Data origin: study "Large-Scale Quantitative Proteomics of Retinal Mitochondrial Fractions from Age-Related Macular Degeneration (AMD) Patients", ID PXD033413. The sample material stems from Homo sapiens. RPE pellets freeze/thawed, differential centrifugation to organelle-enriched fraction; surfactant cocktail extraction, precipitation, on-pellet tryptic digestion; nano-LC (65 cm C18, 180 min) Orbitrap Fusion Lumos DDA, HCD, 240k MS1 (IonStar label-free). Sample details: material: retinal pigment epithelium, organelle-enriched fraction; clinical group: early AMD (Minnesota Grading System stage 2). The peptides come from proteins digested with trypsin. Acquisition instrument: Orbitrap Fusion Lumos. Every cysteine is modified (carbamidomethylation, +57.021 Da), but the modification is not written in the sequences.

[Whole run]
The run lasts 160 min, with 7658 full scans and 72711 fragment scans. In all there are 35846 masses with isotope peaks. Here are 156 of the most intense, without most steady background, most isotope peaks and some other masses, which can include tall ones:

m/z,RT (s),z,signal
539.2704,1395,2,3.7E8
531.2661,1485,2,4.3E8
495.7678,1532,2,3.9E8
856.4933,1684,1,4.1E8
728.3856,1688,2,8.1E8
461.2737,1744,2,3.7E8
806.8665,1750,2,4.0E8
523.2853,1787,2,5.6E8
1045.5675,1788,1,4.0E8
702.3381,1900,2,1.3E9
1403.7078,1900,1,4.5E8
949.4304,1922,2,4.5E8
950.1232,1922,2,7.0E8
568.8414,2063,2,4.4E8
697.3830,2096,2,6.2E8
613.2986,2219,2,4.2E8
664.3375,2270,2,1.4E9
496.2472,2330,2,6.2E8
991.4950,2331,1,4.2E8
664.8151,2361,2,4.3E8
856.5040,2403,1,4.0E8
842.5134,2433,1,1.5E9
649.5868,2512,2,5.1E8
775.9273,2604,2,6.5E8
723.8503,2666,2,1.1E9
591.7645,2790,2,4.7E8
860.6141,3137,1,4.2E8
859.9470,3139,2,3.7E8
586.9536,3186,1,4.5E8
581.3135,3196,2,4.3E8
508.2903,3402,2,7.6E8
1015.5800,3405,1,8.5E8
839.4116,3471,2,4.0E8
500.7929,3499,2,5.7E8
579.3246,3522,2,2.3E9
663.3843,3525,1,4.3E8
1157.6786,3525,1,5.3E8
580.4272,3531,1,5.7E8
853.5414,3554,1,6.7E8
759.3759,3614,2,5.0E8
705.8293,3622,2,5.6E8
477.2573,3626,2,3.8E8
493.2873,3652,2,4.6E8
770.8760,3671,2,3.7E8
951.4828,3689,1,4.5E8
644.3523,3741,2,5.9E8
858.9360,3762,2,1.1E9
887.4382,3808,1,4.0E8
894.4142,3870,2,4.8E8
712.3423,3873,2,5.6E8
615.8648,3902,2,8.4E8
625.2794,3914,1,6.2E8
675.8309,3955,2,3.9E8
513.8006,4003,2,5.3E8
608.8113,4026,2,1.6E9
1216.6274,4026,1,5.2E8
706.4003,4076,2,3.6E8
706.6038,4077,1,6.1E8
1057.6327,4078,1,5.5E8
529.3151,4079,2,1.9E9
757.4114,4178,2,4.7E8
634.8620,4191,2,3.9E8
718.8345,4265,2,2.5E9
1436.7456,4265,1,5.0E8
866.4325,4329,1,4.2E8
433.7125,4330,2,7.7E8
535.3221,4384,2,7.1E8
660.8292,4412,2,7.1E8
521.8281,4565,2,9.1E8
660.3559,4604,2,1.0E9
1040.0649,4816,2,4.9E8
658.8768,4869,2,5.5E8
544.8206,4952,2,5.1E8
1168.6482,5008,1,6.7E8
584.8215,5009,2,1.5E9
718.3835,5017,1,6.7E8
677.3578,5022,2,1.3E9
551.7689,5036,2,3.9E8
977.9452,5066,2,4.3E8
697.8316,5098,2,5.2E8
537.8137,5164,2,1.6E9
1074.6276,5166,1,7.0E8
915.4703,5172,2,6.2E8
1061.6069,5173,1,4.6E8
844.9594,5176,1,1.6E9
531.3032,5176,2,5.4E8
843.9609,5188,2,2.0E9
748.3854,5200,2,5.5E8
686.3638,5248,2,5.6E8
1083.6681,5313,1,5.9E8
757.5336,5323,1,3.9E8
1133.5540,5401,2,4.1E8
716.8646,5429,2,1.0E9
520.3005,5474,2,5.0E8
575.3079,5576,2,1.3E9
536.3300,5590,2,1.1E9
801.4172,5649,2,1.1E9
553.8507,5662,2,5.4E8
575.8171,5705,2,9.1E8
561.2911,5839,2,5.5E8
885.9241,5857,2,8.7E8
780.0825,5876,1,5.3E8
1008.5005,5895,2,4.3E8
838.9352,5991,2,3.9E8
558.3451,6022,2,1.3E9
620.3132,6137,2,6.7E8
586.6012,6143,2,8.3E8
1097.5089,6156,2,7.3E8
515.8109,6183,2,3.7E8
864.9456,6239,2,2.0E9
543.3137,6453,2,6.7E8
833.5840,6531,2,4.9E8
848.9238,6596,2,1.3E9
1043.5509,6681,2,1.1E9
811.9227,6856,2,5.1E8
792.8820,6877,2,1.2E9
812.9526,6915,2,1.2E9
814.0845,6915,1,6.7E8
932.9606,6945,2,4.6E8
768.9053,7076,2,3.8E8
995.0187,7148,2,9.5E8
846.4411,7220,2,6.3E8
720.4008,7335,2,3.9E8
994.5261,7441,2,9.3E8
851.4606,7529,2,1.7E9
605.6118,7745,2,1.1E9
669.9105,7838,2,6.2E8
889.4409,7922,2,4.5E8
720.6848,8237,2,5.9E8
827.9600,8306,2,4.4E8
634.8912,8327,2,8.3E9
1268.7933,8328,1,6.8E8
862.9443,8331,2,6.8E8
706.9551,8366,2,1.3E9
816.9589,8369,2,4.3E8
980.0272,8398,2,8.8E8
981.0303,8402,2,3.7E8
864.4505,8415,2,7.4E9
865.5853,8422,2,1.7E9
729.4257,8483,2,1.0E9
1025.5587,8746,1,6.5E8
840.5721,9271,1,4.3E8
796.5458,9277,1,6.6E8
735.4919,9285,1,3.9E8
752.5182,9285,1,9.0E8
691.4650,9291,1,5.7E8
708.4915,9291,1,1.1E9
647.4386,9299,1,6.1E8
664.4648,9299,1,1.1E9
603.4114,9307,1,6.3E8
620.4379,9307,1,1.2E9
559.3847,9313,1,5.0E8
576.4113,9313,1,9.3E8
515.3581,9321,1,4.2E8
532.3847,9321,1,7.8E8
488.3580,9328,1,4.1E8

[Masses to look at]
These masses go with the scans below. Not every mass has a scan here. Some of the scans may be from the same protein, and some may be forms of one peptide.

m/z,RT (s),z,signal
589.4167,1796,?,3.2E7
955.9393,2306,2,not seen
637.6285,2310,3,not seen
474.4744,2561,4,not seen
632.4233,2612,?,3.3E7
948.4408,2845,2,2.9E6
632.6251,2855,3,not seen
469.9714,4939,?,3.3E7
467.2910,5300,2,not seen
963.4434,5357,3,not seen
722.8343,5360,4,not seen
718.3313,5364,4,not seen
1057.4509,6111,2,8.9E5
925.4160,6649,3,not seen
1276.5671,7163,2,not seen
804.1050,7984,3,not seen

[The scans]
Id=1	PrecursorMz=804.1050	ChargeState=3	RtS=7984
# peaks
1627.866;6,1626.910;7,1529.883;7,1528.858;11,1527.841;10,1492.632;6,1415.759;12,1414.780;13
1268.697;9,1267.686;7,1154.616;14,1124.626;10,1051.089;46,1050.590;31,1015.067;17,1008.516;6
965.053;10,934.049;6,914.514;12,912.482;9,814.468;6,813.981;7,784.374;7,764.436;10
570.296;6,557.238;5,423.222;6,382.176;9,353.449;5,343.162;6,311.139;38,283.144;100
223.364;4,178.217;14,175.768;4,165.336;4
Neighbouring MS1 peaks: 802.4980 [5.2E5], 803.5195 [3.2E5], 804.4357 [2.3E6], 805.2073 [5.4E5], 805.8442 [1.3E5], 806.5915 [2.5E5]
Sequence: YFATTSIVLFLNKKDVFFEK
Match confidence: 0.99
Peak identities: a2 283.144, y18^2 isotope 1051.089, b2 311.139, y18^2 1050.590, y17^2 1015.067, y9 1154.616, y11 1414.780, y12^2 764.436, y12 1527.841, b3 382.176, y10 isotope 1268.697, y7 912.482, y10 1267.686, b14^2 813.981, b7 784.374, b14 1626.910, y4 570.296, y3 423.222

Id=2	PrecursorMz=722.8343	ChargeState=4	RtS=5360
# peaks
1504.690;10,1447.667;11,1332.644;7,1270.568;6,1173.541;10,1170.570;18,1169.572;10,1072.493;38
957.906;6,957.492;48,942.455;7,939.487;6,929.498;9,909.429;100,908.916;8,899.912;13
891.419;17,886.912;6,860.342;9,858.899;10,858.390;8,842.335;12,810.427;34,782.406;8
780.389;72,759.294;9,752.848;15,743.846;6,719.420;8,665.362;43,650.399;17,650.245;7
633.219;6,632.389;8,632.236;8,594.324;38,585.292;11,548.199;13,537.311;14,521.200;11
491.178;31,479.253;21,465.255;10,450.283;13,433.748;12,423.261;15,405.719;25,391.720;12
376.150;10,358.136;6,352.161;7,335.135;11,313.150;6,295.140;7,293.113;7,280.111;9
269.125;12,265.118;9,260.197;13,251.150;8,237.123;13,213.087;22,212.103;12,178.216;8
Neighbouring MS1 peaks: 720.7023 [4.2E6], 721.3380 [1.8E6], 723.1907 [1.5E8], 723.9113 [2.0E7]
Sequence: KAHLSICFPDYDGPNTYEDAGNYIK
Match confidence: 0.99
Peak identities: y8 909.429, y7 780.389, b8 957.492, y6 665.362, y9 1072.493, y5 594.324, b7 810.427, int(PDYD) 491.178, b7^2 405.719, int(PD) 213.087, b8^2 479.253, y8-H2O 891.419, b6 650.399, b13^2 752.848, y3 423.261, b5 537.311, int(TY-CO) 237.123, b4 450.283, b16-H2O^2 899.912, int(PDYDG) 548.199, y2 260.197, int(GPN) 269.125, int(PN) 212.103, int(GNY) 335.135, b10^2 585.292, b12 1447.667, b15^2 isotope 858.899, y10 1173.541, int(PDY) 376.150, b13 1504.690, b10 1169.572, a8 929.498, int(TY) 265.118, b16^2 908.916, b15^2 858.390, int(HL) 251.150, b6-H2O 632.389, b11 1332.644, int(PNT-H2O) 295.140, int(YE) 293.113, y17-NH3^2 957.906, int(DAGN) 358.136, b8-H2O 939.487, b13-H2O^2 743.846, int(PNT) 313.150, y11-NH3 1270.568

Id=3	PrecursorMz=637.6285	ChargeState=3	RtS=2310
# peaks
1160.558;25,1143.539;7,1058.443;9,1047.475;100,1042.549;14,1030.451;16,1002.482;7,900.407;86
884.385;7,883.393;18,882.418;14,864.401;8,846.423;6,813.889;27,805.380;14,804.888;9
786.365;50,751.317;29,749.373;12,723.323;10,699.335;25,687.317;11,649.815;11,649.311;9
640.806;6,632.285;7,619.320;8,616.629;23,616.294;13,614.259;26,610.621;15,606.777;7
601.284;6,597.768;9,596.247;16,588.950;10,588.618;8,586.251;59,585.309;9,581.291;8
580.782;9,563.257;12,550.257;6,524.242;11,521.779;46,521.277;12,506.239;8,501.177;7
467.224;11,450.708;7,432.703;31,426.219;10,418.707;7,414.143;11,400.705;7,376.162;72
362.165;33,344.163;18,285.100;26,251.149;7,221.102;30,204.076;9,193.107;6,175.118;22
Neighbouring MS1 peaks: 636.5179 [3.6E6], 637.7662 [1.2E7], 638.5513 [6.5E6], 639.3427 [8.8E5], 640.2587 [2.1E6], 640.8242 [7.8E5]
Sequence: M(ox)HESLHLFNSICNHR
Match confidence: 0.99
Peak identities: y8 1047.475, y7 900.407, b6^2 376.162, y4 586.251, y6 786.365, b7^2 432.703, b2-CH4SO 221.102, b6 751.317, y13^2 813.889, b5 614.259, b2 285.100, y5 699.335, y9 1160.558, parent-CH4SO^3 isotope 616.629, y1 175.118, b5-H2O 596.247, y8-NH3 1030.451, y13-NH3^2 805.380, y14^2 882.418, parent-CH4SO^3 616.294, y12^2 749.373, b9^2 563.257, b3 414.143, b6-CH4SO 687.317, y8^2 524.242, y10^2 isotope 649.815, int(HESL) 467.224, y14^3 isotope 588.950, a6 723.323, y3 426.219, y10^2 649.311, y13-H2O^2 804.888, b10-H2O^2 597.768, y9^2 580.782, y14^3 588.618, b7 864.401, b8^2 506.239, b10^2 606.777, y9-NH3 1143.539, int(LH) 251.149, y7^2 450.708, b4 501.177, y10-NH3^2 640.806, b5-CH4SO 550.257

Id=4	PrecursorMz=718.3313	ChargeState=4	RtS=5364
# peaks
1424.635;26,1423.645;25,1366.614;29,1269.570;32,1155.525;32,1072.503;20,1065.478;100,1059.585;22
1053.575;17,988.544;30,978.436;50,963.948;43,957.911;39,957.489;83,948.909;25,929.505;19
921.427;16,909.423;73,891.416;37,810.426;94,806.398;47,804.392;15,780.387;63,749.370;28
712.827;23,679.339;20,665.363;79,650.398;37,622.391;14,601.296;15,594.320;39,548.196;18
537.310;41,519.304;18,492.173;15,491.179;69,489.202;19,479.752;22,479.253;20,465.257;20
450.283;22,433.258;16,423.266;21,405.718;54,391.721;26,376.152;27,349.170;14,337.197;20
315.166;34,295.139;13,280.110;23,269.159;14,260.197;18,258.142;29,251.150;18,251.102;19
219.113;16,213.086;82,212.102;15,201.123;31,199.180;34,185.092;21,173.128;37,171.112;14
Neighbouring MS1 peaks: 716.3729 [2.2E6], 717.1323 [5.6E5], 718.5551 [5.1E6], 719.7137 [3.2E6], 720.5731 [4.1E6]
Compared with scan 2, this peptide measures about 18.01 Da lighter. Shared peaks include that scan's b8^2, y2, y3, y5, y6, y7, y8 and y9. Shifted by that mass: scan 2's y10 to 1155.525.
Sequence: KAHLSICFPDYDGPNT(-h2o)YEDAGNYIK
Match confidence: 0.70
Other possibilities: KAHLSICFPD(-h2o)YDGPNTYEDAGNYIK (prob. 0.10); KAHLSICFPDYD(-h2o)GPNTYEDAGNYIK (prob. 0.10)
Peak identities (top candidate): b7 810.426, b8 957.489, int(PD) 213.086, y6 665.363, y8 909.423, int(PDYD) 491.179, y7 780.387, b7^2 405.718, b5 537.310, y5 594.320, b6 650.398, y8-H2O 891.416, int(LS-CO) 173.128, y10 1155.525, y11 1269.570, int(LS) 201.123, y12 1366.614, int(PDY) 376.152, y13 1423.645, y17-NH3^2 948.909, b4 450.283, b8^2 isotope 479.752, int(PD-CO) 185.092, y3 423.266, b3 337.197, y9 1072.503, b8^2 479.253, a8 929.505, int(PDYDG) 548.196, b5-H2O 519.304, y2 260.197, int(HL) 251.150, b4-NH3 433.258, int(PN) 212.102, b5^2 269.159, int(PNT(-h2o)) 295.139

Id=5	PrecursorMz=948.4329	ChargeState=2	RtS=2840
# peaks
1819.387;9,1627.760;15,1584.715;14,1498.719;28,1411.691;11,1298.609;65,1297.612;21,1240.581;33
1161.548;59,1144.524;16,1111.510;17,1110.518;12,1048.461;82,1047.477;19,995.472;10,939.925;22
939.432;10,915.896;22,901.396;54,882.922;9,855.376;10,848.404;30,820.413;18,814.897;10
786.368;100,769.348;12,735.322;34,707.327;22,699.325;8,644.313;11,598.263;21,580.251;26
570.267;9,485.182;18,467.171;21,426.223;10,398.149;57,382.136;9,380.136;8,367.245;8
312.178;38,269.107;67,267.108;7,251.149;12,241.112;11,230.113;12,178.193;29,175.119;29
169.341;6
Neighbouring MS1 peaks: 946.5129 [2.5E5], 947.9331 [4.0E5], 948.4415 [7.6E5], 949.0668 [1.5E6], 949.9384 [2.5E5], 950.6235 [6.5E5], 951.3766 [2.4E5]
Relative to scan 3, this peptide measures about 15.01 Da lighter. Recurring here: scan 3's y1, y3, y5 and y6.
Sequence: MHESLHLFN(deam)SICNHR
Match confidence: 0.99
Peak identities: y6 786.368, y8 1048.461, b2 269.107, y10 1298.609, y9 1161.548, b3 398.149, y7 901.396, y2 312.178, b6 735.322, b7 848.404, y1 175.119, y12 1498.719, b5-H2O 580.251, parent-NH3^2 939.925, a6 707.327, b4-H2O 467.171, b5 598.263, b4 485.182, a7 820.413, y9-NH3 1144.524, y13 1627.760, b13 1584.715, b9 1110.518, y6-NH3 769.348, int(LH) 251.149, y11 1411.691, a2 241.112, parent-H2O^2 939.432, y3 426.223, b8 995.472, a5 570.267, y14^2 882.922, y5 699.325, b3-H2O 380.136, int(HE) 267.108

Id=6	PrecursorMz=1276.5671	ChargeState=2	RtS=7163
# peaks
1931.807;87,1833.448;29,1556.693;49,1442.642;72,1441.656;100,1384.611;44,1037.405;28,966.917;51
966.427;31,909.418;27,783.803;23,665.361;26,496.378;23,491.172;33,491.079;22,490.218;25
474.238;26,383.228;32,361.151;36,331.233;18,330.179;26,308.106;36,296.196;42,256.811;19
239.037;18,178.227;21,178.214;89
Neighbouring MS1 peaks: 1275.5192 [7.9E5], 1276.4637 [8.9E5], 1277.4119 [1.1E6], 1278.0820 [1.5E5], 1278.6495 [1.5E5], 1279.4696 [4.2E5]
Relative to scan 2, the neutral mass is about 336.19 Da lighter. Shared peaks include scan 2's y6 and y8. Moved by the same mass: scan 2's b7 to 474.238 (b4 here).
Sequence: LSICFPDYDGPNTYEDAGNYIK
Match confidence: 0.90
Peak identities: y13 1441.656, y17 1931.807, y14 1556.693, y12 1384.611, b3-H2O 296.196, int(SIC) 361.151, int(CF) 308.106, y17^2 966.427, y8 909.418, b4 474.238, y6 665.361

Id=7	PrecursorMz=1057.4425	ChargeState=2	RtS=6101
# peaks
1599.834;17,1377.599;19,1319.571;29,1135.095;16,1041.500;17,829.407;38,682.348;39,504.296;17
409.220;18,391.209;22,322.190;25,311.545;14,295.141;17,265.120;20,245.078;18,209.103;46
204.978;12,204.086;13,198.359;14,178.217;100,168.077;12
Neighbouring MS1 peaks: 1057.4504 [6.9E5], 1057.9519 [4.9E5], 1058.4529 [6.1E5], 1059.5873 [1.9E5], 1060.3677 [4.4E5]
Sequence: AHLSICFPDYDGPNTYED
Match confidence: 0.90
Peak identities: b2 209.103, b7 829.407, b11 1319.571, b3 322.190, b4-H2O 391.209, int(TY) 265.120, y2-H2O 245.078, b4 409.220, b5-H2O 504.296, b9 1041.500

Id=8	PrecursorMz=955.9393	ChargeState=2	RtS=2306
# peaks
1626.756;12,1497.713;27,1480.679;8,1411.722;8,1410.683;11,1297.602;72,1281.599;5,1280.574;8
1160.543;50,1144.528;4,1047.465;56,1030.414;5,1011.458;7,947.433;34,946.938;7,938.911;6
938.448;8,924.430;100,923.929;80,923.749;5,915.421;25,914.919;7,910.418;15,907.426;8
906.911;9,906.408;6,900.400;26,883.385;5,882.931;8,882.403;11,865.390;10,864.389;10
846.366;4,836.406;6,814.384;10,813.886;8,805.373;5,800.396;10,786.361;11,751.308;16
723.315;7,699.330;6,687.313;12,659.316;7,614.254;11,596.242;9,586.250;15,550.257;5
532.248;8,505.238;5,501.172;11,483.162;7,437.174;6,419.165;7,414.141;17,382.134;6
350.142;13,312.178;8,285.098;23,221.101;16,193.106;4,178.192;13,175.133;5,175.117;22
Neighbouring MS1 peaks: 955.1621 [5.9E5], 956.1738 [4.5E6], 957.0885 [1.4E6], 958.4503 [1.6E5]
Same neutral mass as scan 3, at another charge and at about the same time. Recurring here: that scan's y1, y4, y5, y6, y7, y8, y9 and y13^2.
Sequence: M(ox)HESLHLFNSICNHR
Match confidence: 0.99
Peak identities: parent-CH4SO^2 isotope 924.430, parent-CH4SO^2 923.929, y10 1297.602, y8 1047.465, y9 1160.543, parent-NH3^2 947.433, y12 1497.713, y7 900.400, b2 285.098, y1 175.117, b3 414.141, b2-CH4SO 221.101, b6 751.308, y4 586.250, b3-CH4SO 350.142, y13 1626.756, b6-CH4SO 687.313, y7-H2O 882.403, b5 614.254, y11 1410.683, y6 786.361, b4 501.172, y13^2 isotope 814.384, b7 isotope 865.390, b7-CH4SO 800.396, b7 864.389, b5-H2O 596.242, y10-NH3 1280.574, y12-NH3 1480.679, y2 312.178, y13^2 813.886, parent-H2O^2 946.938, b8 1011.458, a6 723.315, b4-H2O 483.162, b4-CH4SO 437.174, y5 699.330, b5-CH4SO 550.257, y13-NH3^2 805.373, y7-NH3 883.385

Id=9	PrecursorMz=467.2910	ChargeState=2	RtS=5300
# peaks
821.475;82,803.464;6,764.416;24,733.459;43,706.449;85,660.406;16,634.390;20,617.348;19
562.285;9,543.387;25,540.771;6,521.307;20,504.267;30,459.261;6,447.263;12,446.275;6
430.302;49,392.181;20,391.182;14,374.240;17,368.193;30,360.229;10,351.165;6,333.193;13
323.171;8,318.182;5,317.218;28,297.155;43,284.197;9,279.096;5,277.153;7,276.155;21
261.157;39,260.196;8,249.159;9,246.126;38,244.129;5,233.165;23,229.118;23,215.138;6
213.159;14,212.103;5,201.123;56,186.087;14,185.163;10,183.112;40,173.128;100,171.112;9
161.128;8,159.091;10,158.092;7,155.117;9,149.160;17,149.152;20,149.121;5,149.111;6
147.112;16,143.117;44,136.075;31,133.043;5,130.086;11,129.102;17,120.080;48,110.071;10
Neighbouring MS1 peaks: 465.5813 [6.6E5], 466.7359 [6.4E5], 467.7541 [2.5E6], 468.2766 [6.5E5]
Sequence: SIVLFLNK
Match confidence: 0.99
Peak identities: a2 173.128, b2 201.123, imm(F) 120.080, y6 733.459, b2-H2O 183.112, y2 261.157, y5 634.390, y4 521.307, y3 374.240, y1-H2O 129.102, y1 147.112, y1-NH3 130.086, int(VLF) 360.229, y2-NH3 244.129

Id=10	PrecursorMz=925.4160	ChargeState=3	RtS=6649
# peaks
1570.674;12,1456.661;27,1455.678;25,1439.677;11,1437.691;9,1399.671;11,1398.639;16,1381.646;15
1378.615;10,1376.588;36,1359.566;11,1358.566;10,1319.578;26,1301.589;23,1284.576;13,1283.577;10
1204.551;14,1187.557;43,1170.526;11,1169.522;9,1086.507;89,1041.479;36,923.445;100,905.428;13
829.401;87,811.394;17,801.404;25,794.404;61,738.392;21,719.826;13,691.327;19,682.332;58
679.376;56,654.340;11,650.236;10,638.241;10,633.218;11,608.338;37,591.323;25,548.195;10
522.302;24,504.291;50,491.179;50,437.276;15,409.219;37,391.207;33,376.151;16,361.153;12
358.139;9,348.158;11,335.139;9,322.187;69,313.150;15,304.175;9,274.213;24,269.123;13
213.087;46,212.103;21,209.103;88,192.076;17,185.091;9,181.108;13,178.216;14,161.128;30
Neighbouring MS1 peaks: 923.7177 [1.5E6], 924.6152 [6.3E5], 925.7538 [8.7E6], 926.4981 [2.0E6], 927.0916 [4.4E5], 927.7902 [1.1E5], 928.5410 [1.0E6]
Sequence: unknown

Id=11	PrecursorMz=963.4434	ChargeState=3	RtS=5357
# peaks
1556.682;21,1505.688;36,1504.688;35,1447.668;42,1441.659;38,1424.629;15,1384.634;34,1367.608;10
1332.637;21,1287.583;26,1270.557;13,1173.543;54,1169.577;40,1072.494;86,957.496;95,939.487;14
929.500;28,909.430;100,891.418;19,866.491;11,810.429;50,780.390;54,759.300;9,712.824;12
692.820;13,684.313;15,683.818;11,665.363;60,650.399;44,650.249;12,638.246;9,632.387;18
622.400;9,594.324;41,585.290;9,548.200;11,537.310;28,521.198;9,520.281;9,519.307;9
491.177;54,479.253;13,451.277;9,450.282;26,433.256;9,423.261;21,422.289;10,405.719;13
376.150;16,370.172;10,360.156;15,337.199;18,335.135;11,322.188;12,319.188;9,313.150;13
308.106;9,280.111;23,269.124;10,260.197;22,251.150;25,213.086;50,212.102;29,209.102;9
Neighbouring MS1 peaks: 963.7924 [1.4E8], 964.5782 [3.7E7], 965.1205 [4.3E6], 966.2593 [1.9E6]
Same neutral mass as scan 2, at another charge and at about the same time. Recurring here: scan 2's y2, y3, y5, y6, y7, y8, y9 and y10.
Sequence: KAHLSICFPDYDGPNTYEDAGNYIK
Match confidence: 0.99
Peak identities: y8 909.430, b8 957.496, y9 1072.494, y6 665.363, int(PDYD) 491.177, y10 1173.543, y7 780.390, b7 810.429, int(PD) 213.086, b6 650.399, b12 1447.668, y5 594.324, b10 1169.577, y13 1441.659, b13 isotope 1505.688, b13 1504.688, y12 1384.634, int(PN) 212.102, b5 537.310, a8 929.500, b4 450.282, y11 1287.583, int(HL) 251.150, int(CF-CO) 280.111, y2 260.197, y3 423.261, y14 1556.682, b11 1332.637, y8-H2O 891.418, b6-H2O 632.387, b3 337.199, int(PDY) 376.150, y12-NH3^2 684.313, y13-NH3 1424.629, int(FPD) 360.156, b8-H2O 939.487, b7^2 405.719, int(PNT) 313.150, b8^2 479.253, y12^2 692.820, y11-NH3 1270.557, int(AHL) 322.188, y13-NH3^2 712.824, int(GNY) 335.135, int(PDYDG) 548.200, y12-H2O^2 683.818, y12-NH3 1367.608, a4 422.289, int(GPNT) 370.172, int(GPN) 269.124, a6 622.400, b3-H2O 319.188, int(CF) 308.106, b4-NH3 433.256, int(AH) 209.102, b5-H2O 519.307, b10^2 585.290

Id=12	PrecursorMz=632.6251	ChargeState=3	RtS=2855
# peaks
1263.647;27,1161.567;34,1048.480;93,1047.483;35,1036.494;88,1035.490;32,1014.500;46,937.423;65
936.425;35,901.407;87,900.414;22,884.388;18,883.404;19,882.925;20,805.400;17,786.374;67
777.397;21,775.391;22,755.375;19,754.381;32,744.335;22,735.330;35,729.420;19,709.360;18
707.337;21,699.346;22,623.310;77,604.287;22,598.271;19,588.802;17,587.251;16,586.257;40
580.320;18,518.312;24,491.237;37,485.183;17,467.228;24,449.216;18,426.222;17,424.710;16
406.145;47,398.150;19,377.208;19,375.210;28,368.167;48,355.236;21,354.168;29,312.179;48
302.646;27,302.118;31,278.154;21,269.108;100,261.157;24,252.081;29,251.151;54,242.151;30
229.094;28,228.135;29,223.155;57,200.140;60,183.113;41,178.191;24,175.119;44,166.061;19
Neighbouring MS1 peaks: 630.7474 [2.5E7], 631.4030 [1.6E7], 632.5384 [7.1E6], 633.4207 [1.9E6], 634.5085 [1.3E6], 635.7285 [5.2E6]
Same neutral mass as scan 5, at another charge and at about the same time. Recurring here: scan 5's y1, y2, y3, y6, y7, y8, y9 and y14^2.
Sequence: MHESLHLFN(deam)SICNHR
Match confidence: 0.95
Peak identities: b2 269.108, y8 1048.480, y7 901.407, y6 786.374, b6^2 368.167, y2 312.179, y1 175.119, y4 586.257, b6 735.330, y9 1161.567, int(HESL) 467.228, y5 699.346, a6 707.337, y14^2 882.925, y7-H2O 883.404, b3 398.150, b5 598.271, y7-NH3 884.388, y3 426.222, b4 485.183, y13-H2O^2 805.400, b7^2 424.710

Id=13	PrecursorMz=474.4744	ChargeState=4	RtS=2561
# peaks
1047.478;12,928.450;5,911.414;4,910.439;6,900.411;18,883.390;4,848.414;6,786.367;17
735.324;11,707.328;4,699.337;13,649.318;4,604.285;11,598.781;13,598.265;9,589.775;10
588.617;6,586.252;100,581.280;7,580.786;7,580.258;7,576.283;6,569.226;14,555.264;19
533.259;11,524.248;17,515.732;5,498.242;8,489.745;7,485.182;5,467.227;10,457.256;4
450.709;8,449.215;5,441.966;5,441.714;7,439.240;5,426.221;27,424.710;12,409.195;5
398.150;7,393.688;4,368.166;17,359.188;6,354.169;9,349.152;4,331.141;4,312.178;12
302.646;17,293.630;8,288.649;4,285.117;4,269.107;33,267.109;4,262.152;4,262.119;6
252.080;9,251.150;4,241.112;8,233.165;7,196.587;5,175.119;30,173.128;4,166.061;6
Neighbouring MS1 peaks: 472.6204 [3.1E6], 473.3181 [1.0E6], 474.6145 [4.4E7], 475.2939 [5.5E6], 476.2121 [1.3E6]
Relative to scan 5, this peptide measures about 0.98 Da lighter. Recurring here: scan 5's b5, b6, b7, y1, y2, y3, y5 and y6. Shifted by that mass: that scan's y7 to 900.411, y8 to 1047.478.
Sequence: MHESLHLFNSICNHR
Match confidence: 0.99
Peak identities: y4 586.252, b2 269.107, y1 175.119, y3 426.221, b9^2 555.264, y7 900.411, y8^2 524.248, b6^2 368.166, y6 786.367, y4-NH3 569.226, b10^2 598.781, y5 699.337, y2 312.178, b7^2 424.710, y8 1047.478, b6 735.324, b10-H2O^2 589.775, int(HESL) 467.227, b5 598.265, y4^2 293.630, y7^2 450.709, b8^2 498.242, a2 241.112, b5-H2O 580.258, y14^4 441.714, y9^2 580.786, b3 398.150, int(FN) 262.119, y14^3 588.617, b7 848.414, y14^4 isotope 441.966, y8-NH3^2 515.732, b4 485.182, y3-NH3 409.195, y7-NH3 883.390, y4-NH3^2 285.117, y6^2 393.688, y10^2 649.318, int(LH) 251.150, int(HE) 267.109, int(FNS) 349.152, int(FNS-H2O) 331.141, a6 707.328

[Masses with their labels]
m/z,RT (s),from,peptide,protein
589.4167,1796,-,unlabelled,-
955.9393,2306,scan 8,M(ox)HESLHLFNSICNHR,GNAT1
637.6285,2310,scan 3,M(ox)HESLHLFNSICNHR,GNAT1
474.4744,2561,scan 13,MHESLHLFNSICNHR,GNAT1
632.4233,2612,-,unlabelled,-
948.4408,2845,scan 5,MHESLHLFN(deam)SICNHR,GNAT1
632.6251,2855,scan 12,MHESLHLFN(deam)SICNHR,GNAT1
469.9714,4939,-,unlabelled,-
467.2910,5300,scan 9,SIVLFLNK,GNAT1 (or a close relative)
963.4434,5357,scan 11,KAHLSICFPDYDGPNTYEDAGNYIK,GNAT1
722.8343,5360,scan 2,KAHLSICFPDYDGPNTYEDAGNYIK,GNAT1
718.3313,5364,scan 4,KAHLSICFPDYDGPNT(-h2o)YEDAGNYIK (site uncertain),GNAT1
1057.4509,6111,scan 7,AHLSICFPDYDGPNTYED,GNAT1
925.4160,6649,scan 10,unlabelled,-
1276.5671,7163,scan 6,LSICFPDYDGPNTYEDAGNYIK,GNAT1
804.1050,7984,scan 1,YFATTSIVLFLNKKDVFFEK,GNAT1

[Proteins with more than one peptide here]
- Scans 1, 2, 3, 4, 5, 6, 7, 8, 9, 11, 12 and 13: 6 peptides of Guanine nucleotide-binding protein G(t) subunit alpha-1 (GNAT1, P11488). These scans cover residues 239-273 and 276-300 of its 350 residues. 1 of the peptides could also come from a close relative.